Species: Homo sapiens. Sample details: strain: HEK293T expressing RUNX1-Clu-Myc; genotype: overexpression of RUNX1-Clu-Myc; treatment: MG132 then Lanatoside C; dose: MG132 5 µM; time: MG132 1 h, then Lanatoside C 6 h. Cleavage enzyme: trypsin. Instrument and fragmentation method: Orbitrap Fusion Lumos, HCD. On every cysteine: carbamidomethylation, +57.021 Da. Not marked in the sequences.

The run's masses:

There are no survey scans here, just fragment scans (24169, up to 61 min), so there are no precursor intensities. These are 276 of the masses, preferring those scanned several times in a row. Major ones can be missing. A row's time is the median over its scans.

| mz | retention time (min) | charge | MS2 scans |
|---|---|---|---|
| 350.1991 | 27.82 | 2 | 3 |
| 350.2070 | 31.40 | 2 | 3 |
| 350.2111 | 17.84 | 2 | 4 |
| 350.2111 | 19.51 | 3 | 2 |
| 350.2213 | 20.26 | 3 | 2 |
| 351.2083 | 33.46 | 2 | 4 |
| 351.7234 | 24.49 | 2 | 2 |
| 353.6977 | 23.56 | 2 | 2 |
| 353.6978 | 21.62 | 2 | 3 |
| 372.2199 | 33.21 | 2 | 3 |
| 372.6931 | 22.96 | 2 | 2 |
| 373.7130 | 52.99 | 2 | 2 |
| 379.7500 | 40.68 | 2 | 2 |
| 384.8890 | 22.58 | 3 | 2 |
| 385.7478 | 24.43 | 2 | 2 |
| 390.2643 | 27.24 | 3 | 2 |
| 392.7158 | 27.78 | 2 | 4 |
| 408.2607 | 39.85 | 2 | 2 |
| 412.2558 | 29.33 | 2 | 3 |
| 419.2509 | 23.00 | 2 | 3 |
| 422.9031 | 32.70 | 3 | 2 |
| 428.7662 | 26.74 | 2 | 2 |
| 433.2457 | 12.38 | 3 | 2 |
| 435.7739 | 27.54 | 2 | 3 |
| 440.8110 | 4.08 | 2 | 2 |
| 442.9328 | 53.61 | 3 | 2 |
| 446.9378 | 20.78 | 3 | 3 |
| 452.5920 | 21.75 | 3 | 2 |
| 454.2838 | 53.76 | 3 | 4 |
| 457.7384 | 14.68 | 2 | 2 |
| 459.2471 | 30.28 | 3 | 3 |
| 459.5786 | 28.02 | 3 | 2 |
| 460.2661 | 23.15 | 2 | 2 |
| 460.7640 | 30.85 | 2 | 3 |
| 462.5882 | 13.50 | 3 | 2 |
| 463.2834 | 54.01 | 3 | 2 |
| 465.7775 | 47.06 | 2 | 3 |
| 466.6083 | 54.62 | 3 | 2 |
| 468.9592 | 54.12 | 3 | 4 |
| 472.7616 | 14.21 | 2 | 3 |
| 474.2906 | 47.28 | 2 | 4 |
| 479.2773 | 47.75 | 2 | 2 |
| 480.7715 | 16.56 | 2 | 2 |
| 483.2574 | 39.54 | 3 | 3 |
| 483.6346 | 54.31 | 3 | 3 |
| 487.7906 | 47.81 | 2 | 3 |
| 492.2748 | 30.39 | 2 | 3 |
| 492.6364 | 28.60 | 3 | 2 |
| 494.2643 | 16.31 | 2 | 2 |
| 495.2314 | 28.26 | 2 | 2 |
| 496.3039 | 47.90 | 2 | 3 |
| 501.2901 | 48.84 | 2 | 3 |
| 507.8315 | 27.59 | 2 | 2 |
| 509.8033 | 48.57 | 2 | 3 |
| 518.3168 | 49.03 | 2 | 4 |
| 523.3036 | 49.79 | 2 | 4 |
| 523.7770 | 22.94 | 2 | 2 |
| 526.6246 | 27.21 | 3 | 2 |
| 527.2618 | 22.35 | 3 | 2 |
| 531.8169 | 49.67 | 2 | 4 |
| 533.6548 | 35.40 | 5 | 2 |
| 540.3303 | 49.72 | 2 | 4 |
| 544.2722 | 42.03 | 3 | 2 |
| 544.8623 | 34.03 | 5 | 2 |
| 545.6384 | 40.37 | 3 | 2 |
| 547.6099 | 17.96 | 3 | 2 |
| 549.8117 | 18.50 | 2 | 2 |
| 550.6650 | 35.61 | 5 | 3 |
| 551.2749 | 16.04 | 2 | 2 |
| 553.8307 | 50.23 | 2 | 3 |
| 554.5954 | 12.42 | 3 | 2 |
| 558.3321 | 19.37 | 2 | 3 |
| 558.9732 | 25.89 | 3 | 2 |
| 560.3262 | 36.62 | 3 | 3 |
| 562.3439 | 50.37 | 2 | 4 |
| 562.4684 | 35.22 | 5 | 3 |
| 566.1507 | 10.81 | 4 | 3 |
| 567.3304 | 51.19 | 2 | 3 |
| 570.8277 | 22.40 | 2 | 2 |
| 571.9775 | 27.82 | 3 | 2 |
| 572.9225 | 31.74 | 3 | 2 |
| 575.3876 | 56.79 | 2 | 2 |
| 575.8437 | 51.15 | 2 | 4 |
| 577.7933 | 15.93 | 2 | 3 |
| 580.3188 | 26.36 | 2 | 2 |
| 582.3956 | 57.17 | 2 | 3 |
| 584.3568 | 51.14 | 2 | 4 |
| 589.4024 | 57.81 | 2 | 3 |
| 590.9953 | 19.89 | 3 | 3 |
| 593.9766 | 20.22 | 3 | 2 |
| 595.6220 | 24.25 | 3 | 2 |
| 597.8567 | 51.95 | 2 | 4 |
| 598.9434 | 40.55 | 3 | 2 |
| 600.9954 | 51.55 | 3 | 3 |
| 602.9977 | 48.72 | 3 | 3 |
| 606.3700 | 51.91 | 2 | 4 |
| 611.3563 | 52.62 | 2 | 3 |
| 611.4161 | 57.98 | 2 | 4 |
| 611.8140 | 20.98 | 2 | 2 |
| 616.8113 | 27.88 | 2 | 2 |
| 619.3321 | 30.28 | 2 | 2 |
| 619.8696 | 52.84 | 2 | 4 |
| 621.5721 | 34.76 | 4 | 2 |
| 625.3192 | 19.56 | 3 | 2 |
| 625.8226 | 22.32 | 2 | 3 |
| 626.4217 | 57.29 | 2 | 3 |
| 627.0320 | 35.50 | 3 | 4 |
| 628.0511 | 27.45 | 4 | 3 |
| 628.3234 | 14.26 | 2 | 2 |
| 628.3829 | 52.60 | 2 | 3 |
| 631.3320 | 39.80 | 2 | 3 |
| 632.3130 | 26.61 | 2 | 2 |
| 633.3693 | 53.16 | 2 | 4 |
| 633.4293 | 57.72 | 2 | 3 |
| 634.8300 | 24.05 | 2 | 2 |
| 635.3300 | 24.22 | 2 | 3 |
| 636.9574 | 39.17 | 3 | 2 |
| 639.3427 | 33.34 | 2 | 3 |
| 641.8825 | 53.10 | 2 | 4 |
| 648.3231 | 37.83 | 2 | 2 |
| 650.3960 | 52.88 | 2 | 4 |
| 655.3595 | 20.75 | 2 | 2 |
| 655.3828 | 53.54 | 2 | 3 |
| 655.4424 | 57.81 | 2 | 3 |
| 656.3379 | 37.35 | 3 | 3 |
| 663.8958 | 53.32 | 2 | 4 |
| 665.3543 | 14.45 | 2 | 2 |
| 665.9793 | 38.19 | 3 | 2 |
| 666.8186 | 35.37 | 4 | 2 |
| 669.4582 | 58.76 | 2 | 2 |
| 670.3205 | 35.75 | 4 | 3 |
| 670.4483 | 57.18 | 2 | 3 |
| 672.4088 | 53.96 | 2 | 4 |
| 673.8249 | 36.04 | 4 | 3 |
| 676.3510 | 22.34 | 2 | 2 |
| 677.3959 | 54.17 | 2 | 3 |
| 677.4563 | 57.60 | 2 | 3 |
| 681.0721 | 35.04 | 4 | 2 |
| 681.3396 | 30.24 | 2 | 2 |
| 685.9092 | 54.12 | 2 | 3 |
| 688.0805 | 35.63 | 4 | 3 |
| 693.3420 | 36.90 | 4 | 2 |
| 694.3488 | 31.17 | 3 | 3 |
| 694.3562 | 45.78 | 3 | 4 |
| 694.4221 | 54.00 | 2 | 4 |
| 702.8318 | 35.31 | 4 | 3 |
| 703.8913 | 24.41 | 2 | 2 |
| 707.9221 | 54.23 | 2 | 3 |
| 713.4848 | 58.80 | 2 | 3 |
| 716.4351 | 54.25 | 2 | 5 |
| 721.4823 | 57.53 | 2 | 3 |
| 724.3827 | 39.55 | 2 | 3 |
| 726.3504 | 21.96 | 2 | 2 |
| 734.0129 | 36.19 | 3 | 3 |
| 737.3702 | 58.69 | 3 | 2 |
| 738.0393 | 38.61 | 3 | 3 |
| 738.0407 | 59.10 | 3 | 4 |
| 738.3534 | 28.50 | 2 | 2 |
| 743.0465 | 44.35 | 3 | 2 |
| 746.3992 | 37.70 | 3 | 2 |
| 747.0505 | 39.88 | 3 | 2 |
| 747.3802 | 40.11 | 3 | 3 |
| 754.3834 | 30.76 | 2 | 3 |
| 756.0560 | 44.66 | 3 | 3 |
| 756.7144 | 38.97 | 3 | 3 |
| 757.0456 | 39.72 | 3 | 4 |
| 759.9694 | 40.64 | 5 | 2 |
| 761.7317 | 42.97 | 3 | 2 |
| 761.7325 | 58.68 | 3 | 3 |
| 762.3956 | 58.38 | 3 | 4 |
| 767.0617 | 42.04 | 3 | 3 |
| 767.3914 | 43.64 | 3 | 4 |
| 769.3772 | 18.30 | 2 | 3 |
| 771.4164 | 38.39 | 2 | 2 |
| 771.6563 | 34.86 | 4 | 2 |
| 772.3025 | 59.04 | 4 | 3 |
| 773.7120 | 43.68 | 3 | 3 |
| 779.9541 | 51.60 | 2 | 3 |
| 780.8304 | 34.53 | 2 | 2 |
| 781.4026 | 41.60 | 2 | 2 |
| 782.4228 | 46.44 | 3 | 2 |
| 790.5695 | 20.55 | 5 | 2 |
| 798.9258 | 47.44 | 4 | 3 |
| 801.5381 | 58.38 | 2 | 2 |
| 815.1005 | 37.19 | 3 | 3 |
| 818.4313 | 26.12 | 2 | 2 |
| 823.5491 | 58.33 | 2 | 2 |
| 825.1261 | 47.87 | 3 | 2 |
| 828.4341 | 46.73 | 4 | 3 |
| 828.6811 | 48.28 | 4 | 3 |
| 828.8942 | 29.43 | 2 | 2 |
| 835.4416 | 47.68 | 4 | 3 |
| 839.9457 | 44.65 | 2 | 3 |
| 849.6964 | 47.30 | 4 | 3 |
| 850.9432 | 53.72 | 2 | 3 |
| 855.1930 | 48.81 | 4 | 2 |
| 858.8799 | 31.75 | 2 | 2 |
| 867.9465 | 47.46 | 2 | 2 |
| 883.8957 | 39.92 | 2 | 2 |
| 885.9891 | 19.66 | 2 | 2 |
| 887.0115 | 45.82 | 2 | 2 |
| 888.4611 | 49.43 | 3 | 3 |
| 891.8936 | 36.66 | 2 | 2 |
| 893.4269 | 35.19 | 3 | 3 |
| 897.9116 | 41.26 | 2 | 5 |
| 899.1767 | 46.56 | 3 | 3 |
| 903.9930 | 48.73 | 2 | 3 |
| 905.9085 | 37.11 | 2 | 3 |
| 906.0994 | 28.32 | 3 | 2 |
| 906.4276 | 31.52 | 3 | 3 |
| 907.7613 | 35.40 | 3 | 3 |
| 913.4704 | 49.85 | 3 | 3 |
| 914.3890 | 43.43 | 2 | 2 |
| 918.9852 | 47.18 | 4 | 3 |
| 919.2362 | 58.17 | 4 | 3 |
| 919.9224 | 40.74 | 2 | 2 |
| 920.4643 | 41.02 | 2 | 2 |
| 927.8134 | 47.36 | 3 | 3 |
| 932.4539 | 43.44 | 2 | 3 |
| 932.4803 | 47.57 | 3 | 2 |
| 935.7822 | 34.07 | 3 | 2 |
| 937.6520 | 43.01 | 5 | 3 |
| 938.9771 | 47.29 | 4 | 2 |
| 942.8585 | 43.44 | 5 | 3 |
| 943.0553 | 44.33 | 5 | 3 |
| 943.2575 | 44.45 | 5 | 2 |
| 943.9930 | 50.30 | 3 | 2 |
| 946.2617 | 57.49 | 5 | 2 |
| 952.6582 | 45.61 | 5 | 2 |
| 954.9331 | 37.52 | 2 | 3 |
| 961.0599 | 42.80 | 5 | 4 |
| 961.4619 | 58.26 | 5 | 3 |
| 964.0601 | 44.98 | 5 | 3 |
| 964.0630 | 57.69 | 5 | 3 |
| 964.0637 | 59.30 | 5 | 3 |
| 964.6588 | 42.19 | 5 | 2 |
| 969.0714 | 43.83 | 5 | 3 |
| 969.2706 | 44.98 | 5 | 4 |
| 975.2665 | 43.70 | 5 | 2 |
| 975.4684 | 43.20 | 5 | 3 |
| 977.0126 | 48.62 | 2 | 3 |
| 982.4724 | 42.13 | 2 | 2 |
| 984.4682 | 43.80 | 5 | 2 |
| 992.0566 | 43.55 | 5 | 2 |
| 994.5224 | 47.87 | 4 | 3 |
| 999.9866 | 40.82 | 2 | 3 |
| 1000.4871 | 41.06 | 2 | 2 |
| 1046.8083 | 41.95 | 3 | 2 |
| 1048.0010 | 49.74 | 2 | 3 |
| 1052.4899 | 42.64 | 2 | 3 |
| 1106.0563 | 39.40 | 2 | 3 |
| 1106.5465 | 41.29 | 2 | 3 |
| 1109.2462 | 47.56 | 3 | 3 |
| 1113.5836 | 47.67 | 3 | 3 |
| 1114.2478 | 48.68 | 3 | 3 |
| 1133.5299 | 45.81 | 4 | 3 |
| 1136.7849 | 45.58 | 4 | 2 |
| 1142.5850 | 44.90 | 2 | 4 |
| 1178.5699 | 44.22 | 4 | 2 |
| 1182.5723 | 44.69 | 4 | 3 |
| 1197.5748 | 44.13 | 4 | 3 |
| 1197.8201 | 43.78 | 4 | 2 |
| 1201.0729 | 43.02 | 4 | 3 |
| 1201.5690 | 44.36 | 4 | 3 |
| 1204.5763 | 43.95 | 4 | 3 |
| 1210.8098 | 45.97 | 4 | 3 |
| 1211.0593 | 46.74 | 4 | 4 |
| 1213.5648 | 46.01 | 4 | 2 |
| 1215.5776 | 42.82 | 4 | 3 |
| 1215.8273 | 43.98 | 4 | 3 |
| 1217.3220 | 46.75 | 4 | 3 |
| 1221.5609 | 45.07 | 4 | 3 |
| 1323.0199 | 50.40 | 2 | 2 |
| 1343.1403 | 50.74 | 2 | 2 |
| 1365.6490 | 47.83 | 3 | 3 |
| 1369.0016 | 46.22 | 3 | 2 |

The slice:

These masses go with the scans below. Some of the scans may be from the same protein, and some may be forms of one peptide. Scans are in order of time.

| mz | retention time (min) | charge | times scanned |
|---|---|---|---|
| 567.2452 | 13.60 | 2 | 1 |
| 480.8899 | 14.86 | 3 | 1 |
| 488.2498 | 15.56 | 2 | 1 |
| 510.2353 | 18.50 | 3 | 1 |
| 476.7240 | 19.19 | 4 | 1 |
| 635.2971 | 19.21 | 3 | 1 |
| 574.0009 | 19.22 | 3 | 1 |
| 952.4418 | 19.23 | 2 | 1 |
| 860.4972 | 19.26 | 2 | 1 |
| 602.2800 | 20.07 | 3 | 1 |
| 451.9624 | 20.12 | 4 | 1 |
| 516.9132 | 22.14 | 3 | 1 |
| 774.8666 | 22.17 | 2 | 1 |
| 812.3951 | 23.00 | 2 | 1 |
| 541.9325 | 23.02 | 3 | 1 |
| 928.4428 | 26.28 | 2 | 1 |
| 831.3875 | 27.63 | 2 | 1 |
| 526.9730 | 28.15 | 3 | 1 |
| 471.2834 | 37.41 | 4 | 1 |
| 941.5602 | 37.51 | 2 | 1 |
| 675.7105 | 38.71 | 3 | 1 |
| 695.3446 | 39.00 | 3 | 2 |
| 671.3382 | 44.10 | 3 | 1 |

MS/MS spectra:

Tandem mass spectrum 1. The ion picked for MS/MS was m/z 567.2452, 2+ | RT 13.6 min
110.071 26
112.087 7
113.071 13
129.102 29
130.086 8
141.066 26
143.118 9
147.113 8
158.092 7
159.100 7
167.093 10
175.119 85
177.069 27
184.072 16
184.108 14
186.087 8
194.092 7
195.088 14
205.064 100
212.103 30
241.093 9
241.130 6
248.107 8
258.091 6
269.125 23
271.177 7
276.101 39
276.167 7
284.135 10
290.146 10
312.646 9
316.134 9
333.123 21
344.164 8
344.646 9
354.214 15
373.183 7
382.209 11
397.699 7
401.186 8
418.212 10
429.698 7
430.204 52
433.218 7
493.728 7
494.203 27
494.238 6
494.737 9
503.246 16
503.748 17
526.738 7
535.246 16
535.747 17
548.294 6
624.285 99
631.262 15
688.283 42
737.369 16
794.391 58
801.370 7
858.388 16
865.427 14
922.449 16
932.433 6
ID: M(ox)GAGLGHGM(ox)DR
Probability: 99%
Peak annotations: y1 = 175.119 | y2 = 290.146 | y4 = 494.203 | y5 = 631.262 | y5++ = 316.134 | y6 = 688.283 | y6++ = 344.646 | y7 = 801.370 | y7++ = 401.186 | y8 = 858.388 | y8++ = 429.698 | y10++ = 493.728 | b2 = 205.064 | b3 = 276.101 | b4 = 333.123 | y1-NH3 = 158.092 | y3-CH4SO = 373.183 | y4-CH4SO = 430.204 | y5-CH4SO++ = 284.135 | y6-CH4SO = 624.285 | y6-CH4SO++ = 312.646 | y7-CH4SO = 737.369 | y8-CH4SO = 794.391 | y8-CH4SO++ = 397.699 | y9-CH4SO = 865.427 | y10-CH4SO = 922.449 | b2-CH4SO = 141.066 | b3-CH4SO = 212.103 | b3-H2O = 258.091 | b4-CH4SO = 269.125 | b5-CH4SO = 382.209 | a2 = 177.069 | a3 = 248.107 | parent-CH4SO++ = 535.246 | GH-CO internal = 167.093 | GAG internal = 186.087 | GH internal = 195.088 | imm(H) = 110.071 | imm(R-NH3) = 112.087 | parent-CH4SO++ M+1 = 535.747

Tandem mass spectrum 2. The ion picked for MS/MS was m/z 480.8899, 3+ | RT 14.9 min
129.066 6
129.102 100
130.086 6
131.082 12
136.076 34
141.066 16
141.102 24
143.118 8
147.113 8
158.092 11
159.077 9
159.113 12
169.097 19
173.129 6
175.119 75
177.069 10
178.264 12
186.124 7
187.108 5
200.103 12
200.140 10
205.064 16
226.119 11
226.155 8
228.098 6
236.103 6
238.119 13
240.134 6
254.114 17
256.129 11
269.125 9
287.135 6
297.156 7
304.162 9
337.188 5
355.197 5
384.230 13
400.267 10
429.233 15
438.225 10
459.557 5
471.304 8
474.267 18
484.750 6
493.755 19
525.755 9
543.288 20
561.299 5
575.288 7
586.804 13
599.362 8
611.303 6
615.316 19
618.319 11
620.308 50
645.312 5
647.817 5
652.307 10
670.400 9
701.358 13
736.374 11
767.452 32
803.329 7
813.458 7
ID: M(ox)GSVERM(ox)GSGIER
Probability: 99%
Peak annotations: y1 = 175.119 | y2 = 304.162 | y4 = 474.267 | y5 = 561.299 | y6 = 618.319 | y9++ = 525.755 | y10++ = 575.288 | b2 = 205.064 | y1-NH3 = 158.092 | y2-NH3 = 287.135 | y5-H2O = 543.288 | y7-CH4SO = 701.358 | y9-CH4SO++ = 493.755 | b2-CH4SO = 141.066 | b3-CH4SO = 228.098 | a2 = 177.069 | parent-CH4SO+++ = 459.557

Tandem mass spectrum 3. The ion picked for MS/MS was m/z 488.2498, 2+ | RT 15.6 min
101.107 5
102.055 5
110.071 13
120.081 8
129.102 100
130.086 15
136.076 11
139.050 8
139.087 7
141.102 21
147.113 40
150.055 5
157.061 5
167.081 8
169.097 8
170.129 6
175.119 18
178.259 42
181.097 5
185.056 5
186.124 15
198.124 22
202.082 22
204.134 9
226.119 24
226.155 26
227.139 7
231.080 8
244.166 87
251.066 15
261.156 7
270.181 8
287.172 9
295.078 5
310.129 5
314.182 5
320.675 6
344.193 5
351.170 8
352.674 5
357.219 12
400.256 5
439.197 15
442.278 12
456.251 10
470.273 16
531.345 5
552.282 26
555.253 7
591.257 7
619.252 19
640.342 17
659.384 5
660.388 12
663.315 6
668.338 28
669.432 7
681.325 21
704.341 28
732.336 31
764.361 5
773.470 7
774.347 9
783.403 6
ID: M(ox)DERALPK
Probability: 98%
Peak annotations: y1 = 147.113 | y2 = 244.166 | y6++ = 357.219 | b5 = 619.252 | b5++ = 310.129 | b6 = 732.336 | y1-H2O = 129.102 | y1-NH3 = 130.086 | y2-H2O = 226.155 | y2-NH3 = 227.139 | b5-CH4SO = 555.253 | b6-CH4SO = 668.338 | a5 = 591.257 | a6 = 704.341 | parent-CH4SO++ = 456.251 | ERAL internal = 470.273 | imm(K) = 101.107 | imm(E) = 102.055

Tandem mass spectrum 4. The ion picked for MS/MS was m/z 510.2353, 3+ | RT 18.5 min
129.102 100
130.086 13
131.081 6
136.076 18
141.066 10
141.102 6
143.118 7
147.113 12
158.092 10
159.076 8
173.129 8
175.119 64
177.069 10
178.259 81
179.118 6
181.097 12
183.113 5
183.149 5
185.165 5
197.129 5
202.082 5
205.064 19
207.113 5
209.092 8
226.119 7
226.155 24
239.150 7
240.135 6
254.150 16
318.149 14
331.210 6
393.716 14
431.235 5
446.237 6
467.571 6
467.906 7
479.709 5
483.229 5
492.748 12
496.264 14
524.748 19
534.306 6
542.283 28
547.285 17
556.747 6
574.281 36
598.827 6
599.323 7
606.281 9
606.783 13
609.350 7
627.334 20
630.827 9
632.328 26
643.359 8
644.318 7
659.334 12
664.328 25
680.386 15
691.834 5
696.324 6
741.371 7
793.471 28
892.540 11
ID: M(ox)GLVM(diox)DRMGSVER
Probability: 25%
Could also be: M(ox)GLVMDRM(diox)GSVER - 15%
Peak annotations for the first candidate: y1 = 175.119 | y5 = 547.285 | y9++ = 556.747 | y10++ = 606.281 | b2 = 205.064 | b3 = 318.149 | y1-NH3 = 158.092 | b2-CH4SO = 141.066 | b3-CH4SO = 254.150 | a2 = 177.069

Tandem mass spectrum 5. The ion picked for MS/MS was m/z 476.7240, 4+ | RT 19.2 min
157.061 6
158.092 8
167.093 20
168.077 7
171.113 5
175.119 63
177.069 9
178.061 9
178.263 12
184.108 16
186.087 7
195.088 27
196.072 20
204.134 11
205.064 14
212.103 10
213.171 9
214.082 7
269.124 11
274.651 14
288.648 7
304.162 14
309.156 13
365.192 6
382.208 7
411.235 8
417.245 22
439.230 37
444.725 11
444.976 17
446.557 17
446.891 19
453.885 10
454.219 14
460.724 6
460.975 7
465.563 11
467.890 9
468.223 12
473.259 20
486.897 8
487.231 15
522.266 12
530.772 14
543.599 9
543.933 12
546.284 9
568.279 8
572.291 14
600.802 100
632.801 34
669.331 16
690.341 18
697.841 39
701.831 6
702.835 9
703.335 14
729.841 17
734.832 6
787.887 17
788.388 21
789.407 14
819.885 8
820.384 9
Against scan 1, the neutral mass is about 770.39 Da heavier. Shared peaks include that scan's b2 and y1. Moved by the same mass, divided by the ion's charge: that scan's y6++ to 729.841 (y13++ here).
ID: M(ox)GAGLGHGM(ox)DRVGSEIER
Probability: 99%
Peak annotations: y1 = 175.119 | y2 = 304.162 | y3 = 417.245 | y4 = 546.284 | y6 = 690.341 | y7 = 789.407 | y8++ = 473.259 | y9++ = 530.772 | y11++ = 632.801 | y12+++ = 467.890 | y13++ = 729.841 | y13+++ = 486.897 | y15+++ = 543.599 | b2 = 205.064 | y1-NH3 = 158.092 | y11-CH4SO++ = 600.802 | y13-CH4SO++ = 697.841 | b3-CH4SO = 212.103 | b4-CH4SO = 269.124 | b5-CH4SO = 382.208 | b6-CH4SO = 439.230 | a2 = 177.069 | parent-CH4SO++++ = 460.724 | GAG internal = 186.087 | GLGH internal = 365.192 | parent-CH4SO++++ M+1 = 460.975 | y12+++ M+1 = 468.223 | y15+++ M+1 = 543.933

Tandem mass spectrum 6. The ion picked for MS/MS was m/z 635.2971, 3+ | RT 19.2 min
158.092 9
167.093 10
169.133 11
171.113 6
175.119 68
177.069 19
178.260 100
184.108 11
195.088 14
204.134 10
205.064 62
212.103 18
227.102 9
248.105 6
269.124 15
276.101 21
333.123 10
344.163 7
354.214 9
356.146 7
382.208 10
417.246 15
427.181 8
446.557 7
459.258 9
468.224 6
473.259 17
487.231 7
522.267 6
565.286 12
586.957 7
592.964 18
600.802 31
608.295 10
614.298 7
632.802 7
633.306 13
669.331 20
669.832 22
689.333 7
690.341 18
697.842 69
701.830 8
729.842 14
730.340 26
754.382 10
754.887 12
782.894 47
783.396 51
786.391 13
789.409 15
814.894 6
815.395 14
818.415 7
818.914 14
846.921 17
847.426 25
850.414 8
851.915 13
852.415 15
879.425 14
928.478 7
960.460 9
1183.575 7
The same neutral mass as scan 5, in a different charge state and at about the same time. Recurring here: that scan's b2, y1, y3, y6, y7, y8++, y11++ and y13++.
ID: M(ox)GAGLGHGM(ox)DRVGSEIER
Probability: 99%
Peak annotations: y1 = 175.119 | y3 = 417.246 | y6 = 690.341 | y7 = 789.409 | y8++ = 473.259 | y11++ = 632.802 | y13++ = 729.842 | y14++ = 786.391 | y15++ = 814.894 | y16++ = 850.414 | b2 = 205.064 | b3 = 276.101 | b4 = 333.123 | y1-NH3 = 158.092 | y8-NH3 = 928.478 | y11-CH4SO++ = 600.802 | y13-CH4SO++ = 697.842 | y14-CH4SO++ = 754.382 | y15-CH4SO++ = 782.894 | y16-CH4SO++ = 818.415 | b3-CH4SO = 212.103 | b4-CH4SO = 269.124 | b5-CH4SO = 382.208 | a2 = 177.069 | a3 = 248.105 | y14-CH4SO++ M+1 = 754.887 | y15-CH4SO++ M+1 = 783.396

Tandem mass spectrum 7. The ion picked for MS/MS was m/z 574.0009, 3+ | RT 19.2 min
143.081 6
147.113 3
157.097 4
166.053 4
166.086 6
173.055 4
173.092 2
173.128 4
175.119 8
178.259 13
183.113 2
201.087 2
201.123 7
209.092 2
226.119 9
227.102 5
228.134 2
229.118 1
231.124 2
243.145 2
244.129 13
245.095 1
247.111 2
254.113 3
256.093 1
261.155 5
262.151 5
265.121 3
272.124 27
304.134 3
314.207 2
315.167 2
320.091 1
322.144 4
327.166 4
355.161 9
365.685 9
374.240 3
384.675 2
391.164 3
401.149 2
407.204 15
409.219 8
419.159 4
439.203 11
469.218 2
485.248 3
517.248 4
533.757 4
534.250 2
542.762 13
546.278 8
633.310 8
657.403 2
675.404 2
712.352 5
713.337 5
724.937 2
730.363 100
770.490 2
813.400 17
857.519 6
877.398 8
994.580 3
ID: AAEVLNKHSLSGRPLK
Probability: 99%
Peak annotations: y1 = 147.113 | y6 = 657.403 | y7 = 770.490 | y8 = 857.519 | y9 = 994.580 | y12++ = 675.404 | y13++ = 724.937 | b2 = 143.081 | b3 = 272.124 | b3-H2O = 254.113 | a3 = 244.129

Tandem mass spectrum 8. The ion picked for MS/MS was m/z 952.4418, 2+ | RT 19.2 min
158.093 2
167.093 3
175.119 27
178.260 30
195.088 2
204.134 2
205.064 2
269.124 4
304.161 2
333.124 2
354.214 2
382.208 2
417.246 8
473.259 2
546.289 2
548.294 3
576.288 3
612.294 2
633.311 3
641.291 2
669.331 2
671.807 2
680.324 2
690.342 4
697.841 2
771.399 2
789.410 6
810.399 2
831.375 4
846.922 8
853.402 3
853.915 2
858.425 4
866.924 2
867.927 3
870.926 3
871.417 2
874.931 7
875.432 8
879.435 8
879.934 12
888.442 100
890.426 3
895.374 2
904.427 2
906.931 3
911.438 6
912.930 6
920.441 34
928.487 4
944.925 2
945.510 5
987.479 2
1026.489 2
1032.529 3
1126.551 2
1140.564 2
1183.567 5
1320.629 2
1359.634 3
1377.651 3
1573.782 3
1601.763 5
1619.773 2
Same neutral mass as scan 6, in a different charge state and at about the same time. The peaks in common include scan 6's b2, b4, y1, y3, y6 and y7.
ID: M(ox)GAGLGHGM(ox)DRVGSEIER
Probability: 99%
Peak annotations: y1 = 175.119 | y2 = 304.161 | y3 = 417.246 | y4 = 546.289 | y6 = 690.342 | y7 = 789.410 | y8 = 945.510 | b2 = 205.064 | b4 = 333.124 | y1-NH3 = 158.093 | y7-H2O = 771.399 | y8-NH3 = 928.487 | b4-CH4SO = 269.124 | b5-CH4SO = 382.208 | b7-CH4SO = 576.288 | b8-CH4SO = 633.311 | b10-CH4SO = 895.374 | parent-CH4SO++ = 920.441

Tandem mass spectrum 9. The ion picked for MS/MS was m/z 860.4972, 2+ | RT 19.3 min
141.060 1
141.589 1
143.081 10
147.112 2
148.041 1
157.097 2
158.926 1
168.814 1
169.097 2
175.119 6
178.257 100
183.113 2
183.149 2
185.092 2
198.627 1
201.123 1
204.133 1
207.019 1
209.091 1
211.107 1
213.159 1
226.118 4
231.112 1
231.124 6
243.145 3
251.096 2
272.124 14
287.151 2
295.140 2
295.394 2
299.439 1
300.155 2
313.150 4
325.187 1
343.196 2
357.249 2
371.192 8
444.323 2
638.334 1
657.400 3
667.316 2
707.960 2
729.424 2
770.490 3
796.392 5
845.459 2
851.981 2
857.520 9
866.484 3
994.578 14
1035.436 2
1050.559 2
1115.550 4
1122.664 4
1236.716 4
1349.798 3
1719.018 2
The same neutral mass as scan 7, at another charge and at about the same time. The peaks in common include scan 7's b2, b3, y1, y6, y7, y8 and y9.
ID: AAEVLNKHSLSGRPLK
Probability: 99%
Peak annotations: y1 = 147.112 | y3 = 357.249 | y6 = 657.400 | y7 = 770.490 | y8 = 857.520 | y9 = 994.578 | y10 = 1122.664 | y11 = 1236.716 | y12 = 1349.798 | b2 = 143.081 | b3 = 272.124 | b4 = 371.192 | b8-H2O = 845.459 | a4 = 343.196 | parent-NH3++ = 851.981 | AEV internal = 300.155

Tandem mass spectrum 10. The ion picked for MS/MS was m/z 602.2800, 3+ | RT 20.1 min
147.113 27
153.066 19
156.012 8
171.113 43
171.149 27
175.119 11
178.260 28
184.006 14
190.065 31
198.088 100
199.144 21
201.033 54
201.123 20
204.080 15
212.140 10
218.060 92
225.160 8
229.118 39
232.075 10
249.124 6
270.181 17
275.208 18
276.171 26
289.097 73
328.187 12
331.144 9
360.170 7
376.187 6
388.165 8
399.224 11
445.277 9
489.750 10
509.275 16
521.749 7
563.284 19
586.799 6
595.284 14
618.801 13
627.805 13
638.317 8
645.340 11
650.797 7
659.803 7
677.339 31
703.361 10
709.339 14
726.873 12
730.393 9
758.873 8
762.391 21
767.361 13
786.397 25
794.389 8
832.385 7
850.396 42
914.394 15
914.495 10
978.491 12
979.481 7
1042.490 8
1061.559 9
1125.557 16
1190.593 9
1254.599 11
ID: GCAVVEFKM(ox)EESM(ox)KK
Probability: 99%
Peak annotations: y1 = 147.113 | y2 = 275.208 | y4 = 509.275 | y5 = 638.317 | y6 = 767.361 | y7 = 914.394 | y8 = 1042.490 | y8++ = 521.749 | y9++ = 595.284 | y10++ = 659.803 | y11++ = 709.339 | y12++ = 758.873 | y13++ = 794.389 | b2 = 218.060 | b3 = 289.097 | b4 = 388.165 | y4-CH4SO = 445.277 | y6-CH4SO = 703.361 | y7-CH4SO = 850.396 | y8-CH4SO = 978.491 | y8-CH4SO++ = 489.750 | y9-CH4SO = 1125.557 | y9-CH4SO++ = 563.284 | y10-CH4SO = 1254.599 | y10-CH4SO++ = 627.805 | y10-H2O++ = 650.797 | y11-CH4SO++ = 677.339 | y12-CH4SO++ = 726.873 | y13-CH4SO++ = 762.391 | a2 = 190.065 | a4 = 360.170 | AVV internal = 270.181 | VVE internal = 328.187 | CAV internal = 331.144 | VEF internal = 376.187 | AVVE internal = 399.224

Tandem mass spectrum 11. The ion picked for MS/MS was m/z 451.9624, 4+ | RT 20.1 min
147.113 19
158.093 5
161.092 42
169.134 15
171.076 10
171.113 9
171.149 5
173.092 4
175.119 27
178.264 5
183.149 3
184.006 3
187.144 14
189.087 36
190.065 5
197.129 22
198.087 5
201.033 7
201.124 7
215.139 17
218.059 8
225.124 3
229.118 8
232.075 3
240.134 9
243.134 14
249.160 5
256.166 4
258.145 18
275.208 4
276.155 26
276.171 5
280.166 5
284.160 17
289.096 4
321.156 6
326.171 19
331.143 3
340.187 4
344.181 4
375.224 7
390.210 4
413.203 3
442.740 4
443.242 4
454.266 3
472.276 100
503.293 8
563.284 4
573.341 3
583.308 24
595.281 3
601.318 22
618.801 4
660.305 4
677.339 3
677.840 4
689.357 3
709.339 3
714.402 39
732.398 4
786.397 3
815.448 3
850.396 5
The same neutral mass as scan 10, in a different charge state and at about the same time. Recurring here: that scan's b2, b3, y1, y2, y9++ and y11++.
ID: GCAVVEFKM(ox)EESM(ox)KK
Probability: 90%
Peak annotations: y1 = 147.113 | y2 = 275.208 | y9++ = 595.281 | y11++ = 709.339 | b2 = 218.059 | b3 = 289.096 | y7-CH4SO = 850.396 | y9-CH4SO++ = 563.284 | y11-CH4SO++ = 677.339 | a2 = 190.065 | y11-CH4SO++ M+1 = 677.840

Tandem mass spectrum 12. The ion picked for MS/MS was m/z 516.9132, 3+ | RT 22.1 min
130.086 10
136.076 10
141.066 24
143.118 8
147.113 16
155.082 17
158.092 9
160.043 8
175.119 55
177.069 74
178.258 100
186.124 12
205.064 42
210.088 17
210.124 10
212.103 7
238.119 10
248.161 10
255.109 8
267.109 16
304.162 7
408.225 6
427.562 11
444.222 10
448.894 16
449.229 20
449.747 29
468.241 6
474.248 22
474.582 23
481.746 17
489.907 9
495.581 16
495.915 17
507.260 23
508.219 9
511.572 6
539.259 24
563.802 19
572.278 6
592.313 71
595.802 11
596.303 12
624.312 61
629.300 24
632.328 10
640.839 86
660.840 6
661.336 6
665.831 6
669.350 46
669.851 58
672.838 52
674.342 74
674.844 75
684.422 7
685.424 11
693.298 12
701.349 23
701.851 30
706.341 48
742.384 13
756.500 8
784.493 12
ID: M(ox)GPGIDRLGGAGM(ox)ER
Probability: 99%
Peak annotations: y1 = 175.119 | y2 = 304.162 | y4 = 508.219 | y7 = 693.298 | y9++ = 481.746 | y10++ = 539.259 | y11++ = 595.802 | y12++ = 624.312 | y13++ = 672.838 | y13+++ = 448.894 | y14++ = 701.349 | b2 = 205.064 | y1-NH3 = 158.092 | y4-CH4SO = 444.222 | y6-CH4SO = 572.278 | y7-CH4SO = 629.300 | y8-CH4SO = 742.384 | y9-CH4SO++ = 449.747 | y10-CH4SO++ = 507.260 | y11-CH4SO++ = 563.802 | y12-CH4SO++ = 592.313 | y13-CH4SO++ = 640.839 | y14-CH4SO++ = 669.350 | b2-CH4SO = 141.066 | b3-CH4SO = 238.119 | b5-CH4SO = 408.225 | a2 = 177.069 | parent-CH4SO+++ = 495.581 | GPG internal = 212.103 | y13+++ M+1 = 449.229 | parent-CH4SO+++ M+1 = 495.915 | y11++ M+1 = 596.303 | y14-CH4SO++ M+1 = 669.851 | y14++ M+1 = 701.851

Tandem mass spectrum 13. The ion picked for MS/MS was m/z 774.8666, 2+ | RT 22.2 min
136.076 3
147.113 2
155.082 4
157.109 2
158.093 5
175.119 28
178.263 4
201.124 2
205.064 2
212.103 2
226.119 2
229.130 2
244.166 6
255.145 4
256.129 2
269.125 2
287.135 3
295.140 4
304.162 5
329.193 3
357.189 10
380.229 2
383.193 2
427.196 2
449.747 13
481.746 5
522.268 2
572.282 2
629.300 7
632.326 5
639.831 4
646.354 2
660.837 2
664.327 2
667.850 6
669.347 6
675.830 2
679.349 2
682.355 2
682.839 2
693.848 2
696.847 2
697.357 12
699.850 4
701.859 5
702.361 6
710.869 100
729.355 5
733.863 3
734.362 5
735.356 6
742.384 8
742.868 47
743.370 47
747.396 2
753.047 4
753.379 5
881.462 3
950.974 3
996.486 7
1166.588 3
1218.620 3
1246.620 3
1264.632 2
Same neutral mass as scan 12, in a different charge state and at about the same time. Shared peaks include that scan's b2, y1, y2 and y9++.
ID: M(ox)GPGIDRLGGAGM(ox)ER
Probability: 90%
Peak annotations: y1 = 175.119 | y2 = 304.162 | y9++ = 481.746 | b2 = 205.064 | y1-H2O = 157.109 | y1-NH3 = 158.093 | y2-NH3 = 287.135 | y6-CH4SO = 572.282 | y7-CH4SO = 629.300 | y8-CH4SO = 742.384 | y9-CH4SO++ = 449.747 | y13-NH3++ = 664.327 | b4-CH4SO = 295.140 | b7-CH4SO = 679.349 | parent-CH4SO++ = 742.868 | parent-CH4SO++ M+1 = 743.370

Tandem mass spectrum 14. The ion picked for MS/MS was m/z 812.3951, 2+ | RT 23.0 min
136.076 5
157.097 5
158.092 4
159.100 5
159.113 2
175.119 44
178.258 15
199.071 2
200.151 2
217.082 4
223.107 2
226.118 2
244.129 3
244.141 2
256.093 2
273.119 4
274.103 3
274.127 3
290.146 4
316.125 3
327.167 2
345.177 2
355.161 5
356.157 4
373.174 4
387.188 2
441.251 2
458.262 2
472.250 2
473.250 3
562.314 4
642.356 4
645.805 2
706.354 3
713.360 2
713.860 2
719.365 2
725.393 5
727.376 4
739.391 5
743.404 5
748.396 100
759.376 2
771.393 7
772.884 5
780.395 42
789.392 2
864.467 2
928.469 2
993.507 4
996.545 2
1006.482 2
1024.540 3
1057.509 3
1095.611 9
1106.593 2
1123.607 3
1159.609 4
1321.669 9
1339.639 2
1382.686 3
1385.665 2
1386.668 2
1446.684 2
ID: VGSEIERM(ox)GLVM(ox)DR
Probability: 99%
Peak annotations: y1 = 175.119 | y2 = 290.146 | y6 = 706.354 | b2 = 157.097 | b3 = 244.129 | b4 = 373.174 | b7 = 771.393 | y1-NH3 = 158.092 | y2-NH3 = 273.119 | y4-CH4SO = 472.250 | y6-CH4SO = 642.356 | y7-CH4SO = 789.392 | b3-H2O = 226.118 | b4-H2O = 355.161 | b10-CH4SO = 1024.540 | b11-CH4SO = 1123.607 | b13-CH4SO = 1385.665 | a4 = 345.177 | a7 = 743.404 | parent-CH4SO++ = 780.395 | GSE-H2O internal = 256.093 | GSE internal = 274.103 | GSEI internal = 387.188 | b13-CH4SO M+1 = 1386.668

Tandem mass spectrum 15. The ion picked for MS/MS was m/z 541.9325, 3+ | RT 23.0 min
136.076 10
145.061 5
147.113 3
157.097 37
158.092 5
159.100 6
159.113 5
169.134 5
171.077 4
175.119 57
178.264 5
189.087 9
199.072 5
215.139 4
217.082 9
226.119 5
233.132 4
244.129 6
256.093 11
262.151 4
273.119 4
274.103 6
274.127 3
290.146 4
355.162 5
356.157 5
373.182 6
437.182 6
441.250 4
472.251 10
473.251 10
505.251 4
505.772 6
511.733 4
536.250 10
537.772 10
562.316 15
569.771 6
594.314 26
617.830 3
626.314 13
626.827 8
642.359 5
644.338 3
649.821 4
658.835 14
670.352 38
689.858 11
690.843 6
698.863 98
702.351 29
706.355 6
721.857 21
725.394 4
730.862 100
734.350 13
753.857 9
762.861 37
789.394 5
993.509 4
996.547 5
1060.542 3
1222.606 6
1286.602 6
The same neutral mass as scan 14, in a different charge state and at about the same time. Shared peaks include scan 14's b2, b3, y1, y2 and y6.
ID: VGSEIERM(ox)GLVM(ox)DR
Probability: 99%
Peak annotations: y1 = 175.119 | y2 = 290.146 | y3 = 437.182 | y4 = 536.250 | y6 = 706.355 | y8++ = 505.251 | y9++ = 569.771 | y10++ = 626.314 | y12++ = 734.350 | y13++ = 762.861 | b2 = 157.097 | b3 = 244.129 | b11++ = 594.314 | y1-NH3 = 158.092 | y2-NH3 = 273.119 | y3-CH4SO = 373.182 | y4-CH4SO = 472.251 | y6-CH4SO = 642.359 | y7-CH4SO = 789.394 | y8-CH4SO++ = 473.251 | y9-CH4SO++ = 537.772 | y12-CH4SO++ = 702.351 | y13-CH4SO++ = 730.862 | y13-H2O++ = 753.857 | b3-H2O = 226.119 | b4-H2O = 355.162 | GSE-H2O internal = 256.093 | GSE internal = 274.103

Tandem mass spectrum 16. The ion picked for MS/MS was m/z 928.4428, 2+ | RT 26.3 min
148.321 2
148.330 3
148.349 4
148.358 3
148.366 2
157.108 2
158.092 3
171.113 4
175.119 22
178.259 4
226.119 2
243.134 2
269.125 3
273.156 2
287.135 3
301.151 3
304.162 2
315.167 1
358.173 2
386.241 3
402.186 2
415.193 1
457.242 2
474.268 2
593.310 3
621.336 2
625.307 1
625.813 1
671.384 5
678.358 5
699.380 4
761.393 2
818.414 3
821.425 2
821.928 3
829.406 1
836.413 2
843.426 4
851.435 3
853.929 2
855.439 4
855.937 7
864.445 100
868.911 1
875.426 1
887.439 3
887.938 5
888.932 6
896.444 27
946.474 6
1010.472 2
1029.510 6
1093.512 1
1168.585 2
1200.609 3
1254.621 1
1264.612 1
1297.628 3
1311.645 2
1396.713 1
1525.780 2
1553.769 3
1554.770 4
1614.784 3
ID: IGSGVERM(ox)GAGM(ox)GFGLER
Probability: 99%
Peak annotations: y1 = 175.119 | y2 = 304.162 | y4 = 474.268 | y5 = 621.336 | y6 = 678.358 | y10 = 1010.472 | b2 = 171.113 | b4 = 315.167 | b7 = 699.380 | y1-H2O = 157.108 | y1-NH3 = 158.092 | y2-NH3 = 287.135 | y4-NH3 = 457.242 | y7-CH4SO = 761.393 | y8-CH4SO = 818.414 | y10-CH4SO = 946.474 | y11-CH4SO = 1093.512 | a7 = 671.384 | parent-CH4SO++ = 896.444

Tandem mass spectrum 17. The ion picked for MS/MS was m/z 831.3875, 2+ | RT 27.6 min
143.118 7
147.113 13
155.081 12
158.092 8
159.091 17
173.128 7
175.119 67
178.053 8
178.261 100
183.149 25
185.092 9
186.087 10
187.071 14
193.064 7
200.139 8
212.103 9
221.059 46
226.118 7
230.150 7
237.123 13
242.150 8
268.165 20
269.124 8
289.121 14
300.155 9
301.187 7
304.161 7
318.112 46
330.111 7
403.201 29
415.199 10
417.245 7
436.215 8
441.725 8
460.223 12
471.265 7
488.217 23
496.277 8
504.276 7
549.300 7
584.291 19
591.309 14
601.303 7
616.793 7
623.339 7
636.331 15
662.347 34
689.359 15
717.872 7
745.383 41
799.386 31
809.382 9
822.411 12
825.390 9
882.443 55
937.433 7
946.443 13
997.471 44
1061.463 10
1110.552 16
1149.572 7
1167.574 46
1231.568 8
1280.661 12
ID: M(diox)GPLGLDHM(ox)ASSIER
Probability: 90%
Peak annotations: y1 = 175.119 | y2 = 304.161 | y3 = 417.245 | y4 = 504.276 | y5 = 591.309 | y6 = 662.347 | y7 = 809.382 | y8 = 946.443 | y9 = 1061.463 | y11 = 1231.568 | b2 = 221.059 | b3 = 318.112 | b5 = 488.217 | b6 = 601.303 | y1-NH3 = 158.092 | y7-CH4SO = 745.383 | y8-CH4SO = 882.443 | y9-CH4SO = 997.471 | y10-CH4SO = 1110.552 | y11-CH4SO = 1167.574 | y12-CH4SO = 1280.661 | a2 = 193.064 | a5 = 460.223 | parent-CH4SO++ = 799.386 | GPL internal = 268.165 | PLGLD internal = 496.277

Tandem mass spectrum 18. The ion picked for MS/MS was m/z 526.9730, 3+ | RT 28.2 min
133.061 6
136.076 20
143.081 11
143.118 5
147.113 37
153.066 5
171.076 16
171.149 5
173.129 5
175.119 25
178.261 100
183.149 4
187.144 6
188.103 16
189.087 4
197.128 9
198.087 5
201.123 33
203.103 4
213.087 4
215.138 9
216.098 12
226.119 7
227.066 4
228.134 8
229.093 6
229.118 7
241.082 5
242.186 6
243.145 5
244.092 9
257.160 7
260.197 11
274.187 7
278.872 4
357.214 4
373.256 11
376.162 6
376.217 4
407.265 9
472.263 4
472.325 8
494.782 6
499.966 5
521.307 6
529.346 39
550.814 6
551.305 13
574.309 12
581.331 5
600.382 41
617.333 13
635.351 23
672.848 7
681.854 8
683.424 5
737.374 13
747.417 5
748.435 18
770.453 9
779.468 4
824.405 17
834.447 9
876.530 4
ID: KLKEVFSM(ox)AGVVVR
Probability: 99%
Peak annotations: y1 = 175.119 | y2 = 274.187 | y3 = 373.256 | y4 = 472.325 | y5 = 529.346 | y6 = 600.382 | y7 = 747.417 | y8 = 834.447 | b2 = 242.186 | y2-NH3 = 257.160 | y7-CH4SO = 683.424 | y8-CH4SO = 770.453 | AGV internal = 228.134 | KEV internal = 357.214

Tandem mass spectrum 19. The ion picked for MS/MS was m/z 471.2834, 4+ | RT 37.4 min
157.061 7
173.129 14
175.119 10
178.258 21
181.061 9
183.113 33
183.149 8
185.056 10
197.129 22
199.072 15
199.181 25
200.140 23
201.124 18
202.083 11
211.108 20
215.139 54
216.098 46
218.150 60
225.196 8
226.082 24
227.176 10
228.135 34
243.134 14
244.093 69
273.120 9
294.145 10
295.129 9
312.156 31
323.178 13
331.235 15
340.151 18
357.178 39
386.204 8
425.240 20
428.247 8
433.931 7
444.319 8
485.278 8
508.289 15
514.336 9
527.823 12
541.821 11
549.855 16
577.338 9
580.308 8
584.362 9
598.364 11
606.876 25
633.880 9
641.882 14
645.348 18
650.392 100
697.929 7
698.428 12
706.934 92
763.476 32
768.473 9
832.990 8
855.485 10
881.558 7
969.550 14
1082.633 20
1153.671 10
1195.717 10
ID: INEILSNALKRGEIIAK
Probability: 99%
Peak annotations: y2 = 218.150 | y3 = 331.235 | y4 = 444.319 | y9++ = 514.336 | y10++ = 549.855 | y11++ = 606.876 | y12++ = 650.392 | y12+++ = 433.931 | y13++ = 706.934 | y14++ = 763.476 | b2 = 228.135 | b3 = 357.178 | b15++ = 832.990 | y2-NH3 = 201.124 | y7-H2O = 768.473 | y11-NH3 = 1195.717 | y11-NH3++ = 598.364 | y12-NH3++ = 641.882 | y13-H2O++ = 697.929 | y13-NH3++ = 698.428 | b2-NH3 = 211.108 | b3-NH3 = 340.151 | a2 = 200.140 | IL-CO internal = 199.181 | SN internal = 202.083 | EI-CO internal = 215.139 | NE-CO internal = 216.098 | NE-H2O internal = 226.082 | IL internal = 227.176 | EI internal = 243.134 | NE internal = 244.093 | SNA internal = 273.120 | LSNA internal = 386.204

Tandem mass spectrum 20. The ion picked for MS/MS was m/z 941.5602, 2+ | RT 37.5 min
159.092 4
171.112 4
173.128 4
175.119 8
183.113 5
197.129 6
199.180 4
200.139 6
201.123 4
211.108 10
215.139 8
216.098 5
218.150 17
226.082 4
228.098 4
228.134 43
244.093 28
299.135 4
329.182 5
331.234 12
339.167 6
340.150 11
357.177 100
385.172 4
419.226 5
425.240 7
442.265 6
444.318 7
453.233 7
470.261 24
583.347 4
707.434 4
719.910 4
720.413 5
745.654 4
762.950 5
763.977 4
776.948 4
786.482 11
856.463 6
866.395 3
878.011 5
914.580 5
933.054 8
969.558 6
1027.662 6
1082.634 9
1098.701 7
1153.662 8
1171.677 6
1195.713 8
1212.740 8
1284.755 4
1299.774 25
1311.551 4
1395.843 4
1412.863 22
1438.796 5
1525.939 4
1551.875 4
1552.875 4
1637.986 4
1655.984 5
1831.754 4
The same neutral mass as scan 19, in a different charge state and at about the same time. The peaks in common include that scan's b2, b3, y2, y3 and y4.
ID: INEILSNALKRGEIIAK
Probability: 99%
Peak annotations: y2 = 218.150 | y3 = 331.234 | y4 = 444.318 | y7 = 786.482 | y8 = 914.580 | y9 = 1027.662 | y10 = 1098.701 | y11 = 1212.740 | y12 = 1299.774 | y13 = 1412.863 | y14 = 1525.939 | b2 = 228.134 | b3 = 357.177 | b4 = 470.261 | b5 = 583.347 | b13 = 1438.796 | b13++ = 719.910 | b14 = 1551.875 | y2-NH3 = 201.123 | y11-NH3 = 1195.713 | y13-NH3 = 1395.843 | b2-NH3 = 211.108 | b3-H2O = 339.167 | b3-NH3 = 340.150 | b4-NH3 = 453.233 | a2 = 200.139 | a3 = 329.182 | a4 = 442.265 | parent-NH3++ = 933.054 | NE-CO internal = 216.098 | NE-H2O internal = 226.082 | NE internal = 244.093 | b13++ M+1 = 720.413 | b14 M+1 = 1552.875

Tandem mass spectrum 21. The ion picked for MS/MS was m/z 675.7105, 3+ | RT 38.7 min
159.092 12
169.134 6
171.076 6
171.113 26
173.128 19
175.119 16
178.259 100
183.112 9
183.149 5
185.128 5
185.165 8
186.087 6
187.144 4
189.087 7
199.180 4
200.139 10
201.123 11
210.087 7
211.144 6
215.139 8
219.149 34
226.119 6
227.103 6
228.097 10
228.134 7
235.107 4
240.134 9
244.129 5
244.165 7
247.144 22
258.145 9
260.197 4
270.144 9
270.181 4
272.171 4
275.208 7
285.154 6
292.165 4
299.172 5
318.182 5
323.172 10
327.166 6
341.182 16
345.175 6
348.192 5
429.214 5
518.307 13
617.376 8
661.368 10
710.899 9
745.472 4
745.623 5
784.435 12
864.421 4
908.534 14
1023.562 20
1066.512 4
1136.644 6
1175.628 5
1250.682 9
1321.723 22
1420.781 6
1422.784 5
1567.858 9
ID: LGSTVFVANLDYKVGWKK
Probability: 99%
Peak annotations: y2 = 275.208 | y4 = 518.307 | y5 = 617.376 | y6 = 745.472 | y7 = 908.534 | y8 = 1023.562 | y9 = 1136.644 | y10 = 1250.682 | y11 = 1321.723 | y11++ = 661.368 | y12 = 1420.781 | y12++ = 710.899 | y13 = 1567.858 | y13++ = 784.435 | b2 = 171.113 | b3 = 258.145 | b3-H2O = 240.134 | b4-H2O = 341.182 | VAN internal = 285.154 | ANL internal = 299.172 | FVA internal = 318.182 | GSTV internal = 345.175 | TVF internal = 348.192 | imm(W) = 159.092

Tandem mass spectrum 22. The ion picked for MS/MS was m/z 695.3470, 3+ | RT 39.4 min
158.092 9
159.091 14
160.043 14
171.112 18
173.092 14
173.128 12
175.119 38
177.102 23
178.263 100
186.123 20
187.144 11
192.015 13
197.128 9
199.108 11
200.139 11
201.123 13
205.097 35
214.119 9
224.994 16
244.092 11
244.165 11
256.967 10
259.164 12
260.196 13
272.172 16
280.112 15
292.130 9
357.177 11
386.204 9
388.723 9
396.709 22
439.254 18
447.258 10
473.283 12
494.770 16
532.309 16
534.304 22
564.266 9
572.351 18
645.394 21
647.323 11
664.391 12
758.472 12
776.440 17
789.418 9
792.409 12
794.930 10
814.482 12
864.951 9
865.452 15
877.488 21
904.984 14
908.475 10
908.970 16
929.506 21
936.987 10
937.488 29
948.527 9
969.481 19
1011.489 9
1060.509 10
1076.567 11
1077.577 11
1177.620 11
ID: FGSGM(ox)NM(ox)GRINEILSNALK
Probability: 99%
Peak annotations: y2 = 260.196 | y5 = 532.309 | y6 = 645.394 | y7 = 758.472 | y12++ = 664.391 | y14++ = 794.930 | b2 = 205.097 | b3 = 292.130 | b18++ = 969.481 | a2 = 177.102

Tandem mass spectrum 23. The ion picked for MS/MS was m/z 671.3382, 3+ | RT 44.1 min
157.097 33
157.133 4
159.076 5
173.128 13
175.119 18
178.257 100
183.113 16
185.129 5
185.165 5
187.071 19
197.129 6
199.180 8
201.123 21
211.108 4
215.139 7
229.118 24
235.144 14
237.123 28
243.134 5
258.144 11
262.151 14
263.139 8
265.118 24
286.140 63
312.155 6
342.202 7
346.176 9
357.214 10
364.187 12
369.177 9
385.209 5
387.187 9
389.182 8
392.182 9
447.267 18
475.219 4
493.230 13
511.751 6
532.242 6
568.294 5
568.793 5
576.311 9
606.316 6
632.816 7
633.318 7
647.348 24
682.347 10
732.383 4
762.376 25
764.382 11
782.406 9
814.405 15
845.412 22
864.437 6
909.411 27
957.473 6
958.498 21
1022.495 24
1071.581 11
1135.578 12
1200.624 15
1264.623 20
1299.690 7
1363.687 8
ID: VGEVTYVELLM(ox)DAEGKSR
Probability: 99%
Peak annotations: y1 = 175.119 | y2 = 262.151 | y4 = 447.267 | y5 = 576.311 | y6 = 647.348 | y7 = 762.376 | y8 = 909.411 | y9 = 1022.495 | y9++ = 511.751 | y10 = 1135.578 | y10++ = 568.294 | y11 = 1264.623 | y11++ = 632.816 | y12 = 1363.687 | y12++ = 682.347 | y14++ = 814.405 | b2 = 157.097 | b3 = 286.140 | b4 = 385.209 | y8-CH4SO = 845.412 | y9-CH4SO = 958.498 | y10-CH4SO = 1071.581 | y11-CH4SO = 1200.624 | y12-CH4SO = 1299.690 | y14-CH4SO++ = 782.406 | a3 = 258.144 | a4 = 357.214 | VEL internal = 342.202 | VTY-H2O internal = 346.176 | VTY internal = 364.187 | GEVT internal = 387.187 | YVE internal = 392.182 | EVTY internal = 493.230 | y10++ M+1 = 568.793 | y11++ M+1 = 633.318

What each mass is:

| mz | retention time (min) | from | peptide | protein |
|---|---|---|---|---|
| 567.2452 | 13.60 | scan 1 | M(ox)GAGLGHGM(ox)DR | HNRNPM |
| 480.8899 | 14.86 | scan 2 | M(ox)GSVERM(ox)GSGIER | HNRNPM |
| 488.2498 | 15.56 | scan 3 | M(ox)DERALPK | HNRNPM |
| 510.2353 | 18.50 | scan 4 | M(ox)GLVM(diox)DRMGSVER (only a guess) | HNRNPM, if the peptide is right |
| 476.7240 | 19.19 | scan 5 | M(ox)GAGLGHGM(ox)DRVGSEIER | HNRNPM |
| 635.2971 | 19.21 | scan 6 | M(ox)GAGLGHGM(ox)DRVGSEIER | HNRNPM |
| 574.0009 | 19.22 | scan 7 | AAEVLNKHSLSGRPLK | HNRNPM |
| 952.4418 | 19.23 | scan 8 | M(ox)GAGLGHGM(ox)DRVGSEIER | HNRNPM |
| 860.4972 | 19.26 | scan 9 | AAEVLNKHSLSGRPLK | HNRNPM |
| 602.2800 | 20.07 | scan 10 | GCAVVEFKM(ox)EESM(ox)KK | HNRNPM |
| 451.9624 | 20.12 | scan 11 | GCAVVEFKM(ox)EESM(ox)KK | HNRNPM |
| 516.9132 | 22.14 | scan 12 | M(ox)GPGIDRLGGAGM(ox)ER | HNRNPM |
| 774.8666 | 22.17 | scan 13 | M(ox)GPGIDRLGGAGM(ox)ER | HNRNPM |
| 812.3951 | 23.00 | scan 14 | VGSEIERM(ox)GLVM(ox)DR | HNRNPM |
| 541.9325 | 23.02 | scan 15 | VGSEIERM(ox)GLVM(ox)DR | HNRNPM |
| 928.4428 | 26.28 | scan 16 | IGSGVERM(ox)GAGM(ox)GFGLER | HNRNPM |
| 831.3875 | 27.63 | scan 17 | M(diox)GPLGLDHM(ox)ASSIER | HNRNPM |
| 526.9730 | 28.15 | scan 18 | KLKEVFSM(ox)AGVVVR | HNRNPM |
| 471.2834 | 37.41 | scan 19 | INEILSNALKRGEIIAK | HNRNPM |
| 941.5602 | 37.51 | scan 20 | INEILSNALKRGEIIAK | HNRNPM |
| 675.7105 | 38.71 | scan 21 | LGSTVFVANLDYKVGWKK | HNRNPM |
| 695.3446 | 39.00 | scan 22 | FGSGM(ox)NM(ox)GRINEILSNALK | HNRNPM |
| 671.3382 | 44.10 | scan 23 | VGEVTYVELLM(ox)DAEGKSR | HNRNPM |

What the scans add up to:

- Scans 1, 2, 3, 5, 6, 7, 8, 9, 10, 11, 12, 13, 14, 15, 16, 17, 18, 19, 20, 21, 22 and 23: 15 peptides of Heterogeneous nuclear ribonucleoprotein M (HNRNPM, P52272). These scans cover residues 95-143, 202-232, 278-285, 363-388, 404-471 and 479-496 of its 730 residues. Scan 4 may belong here too.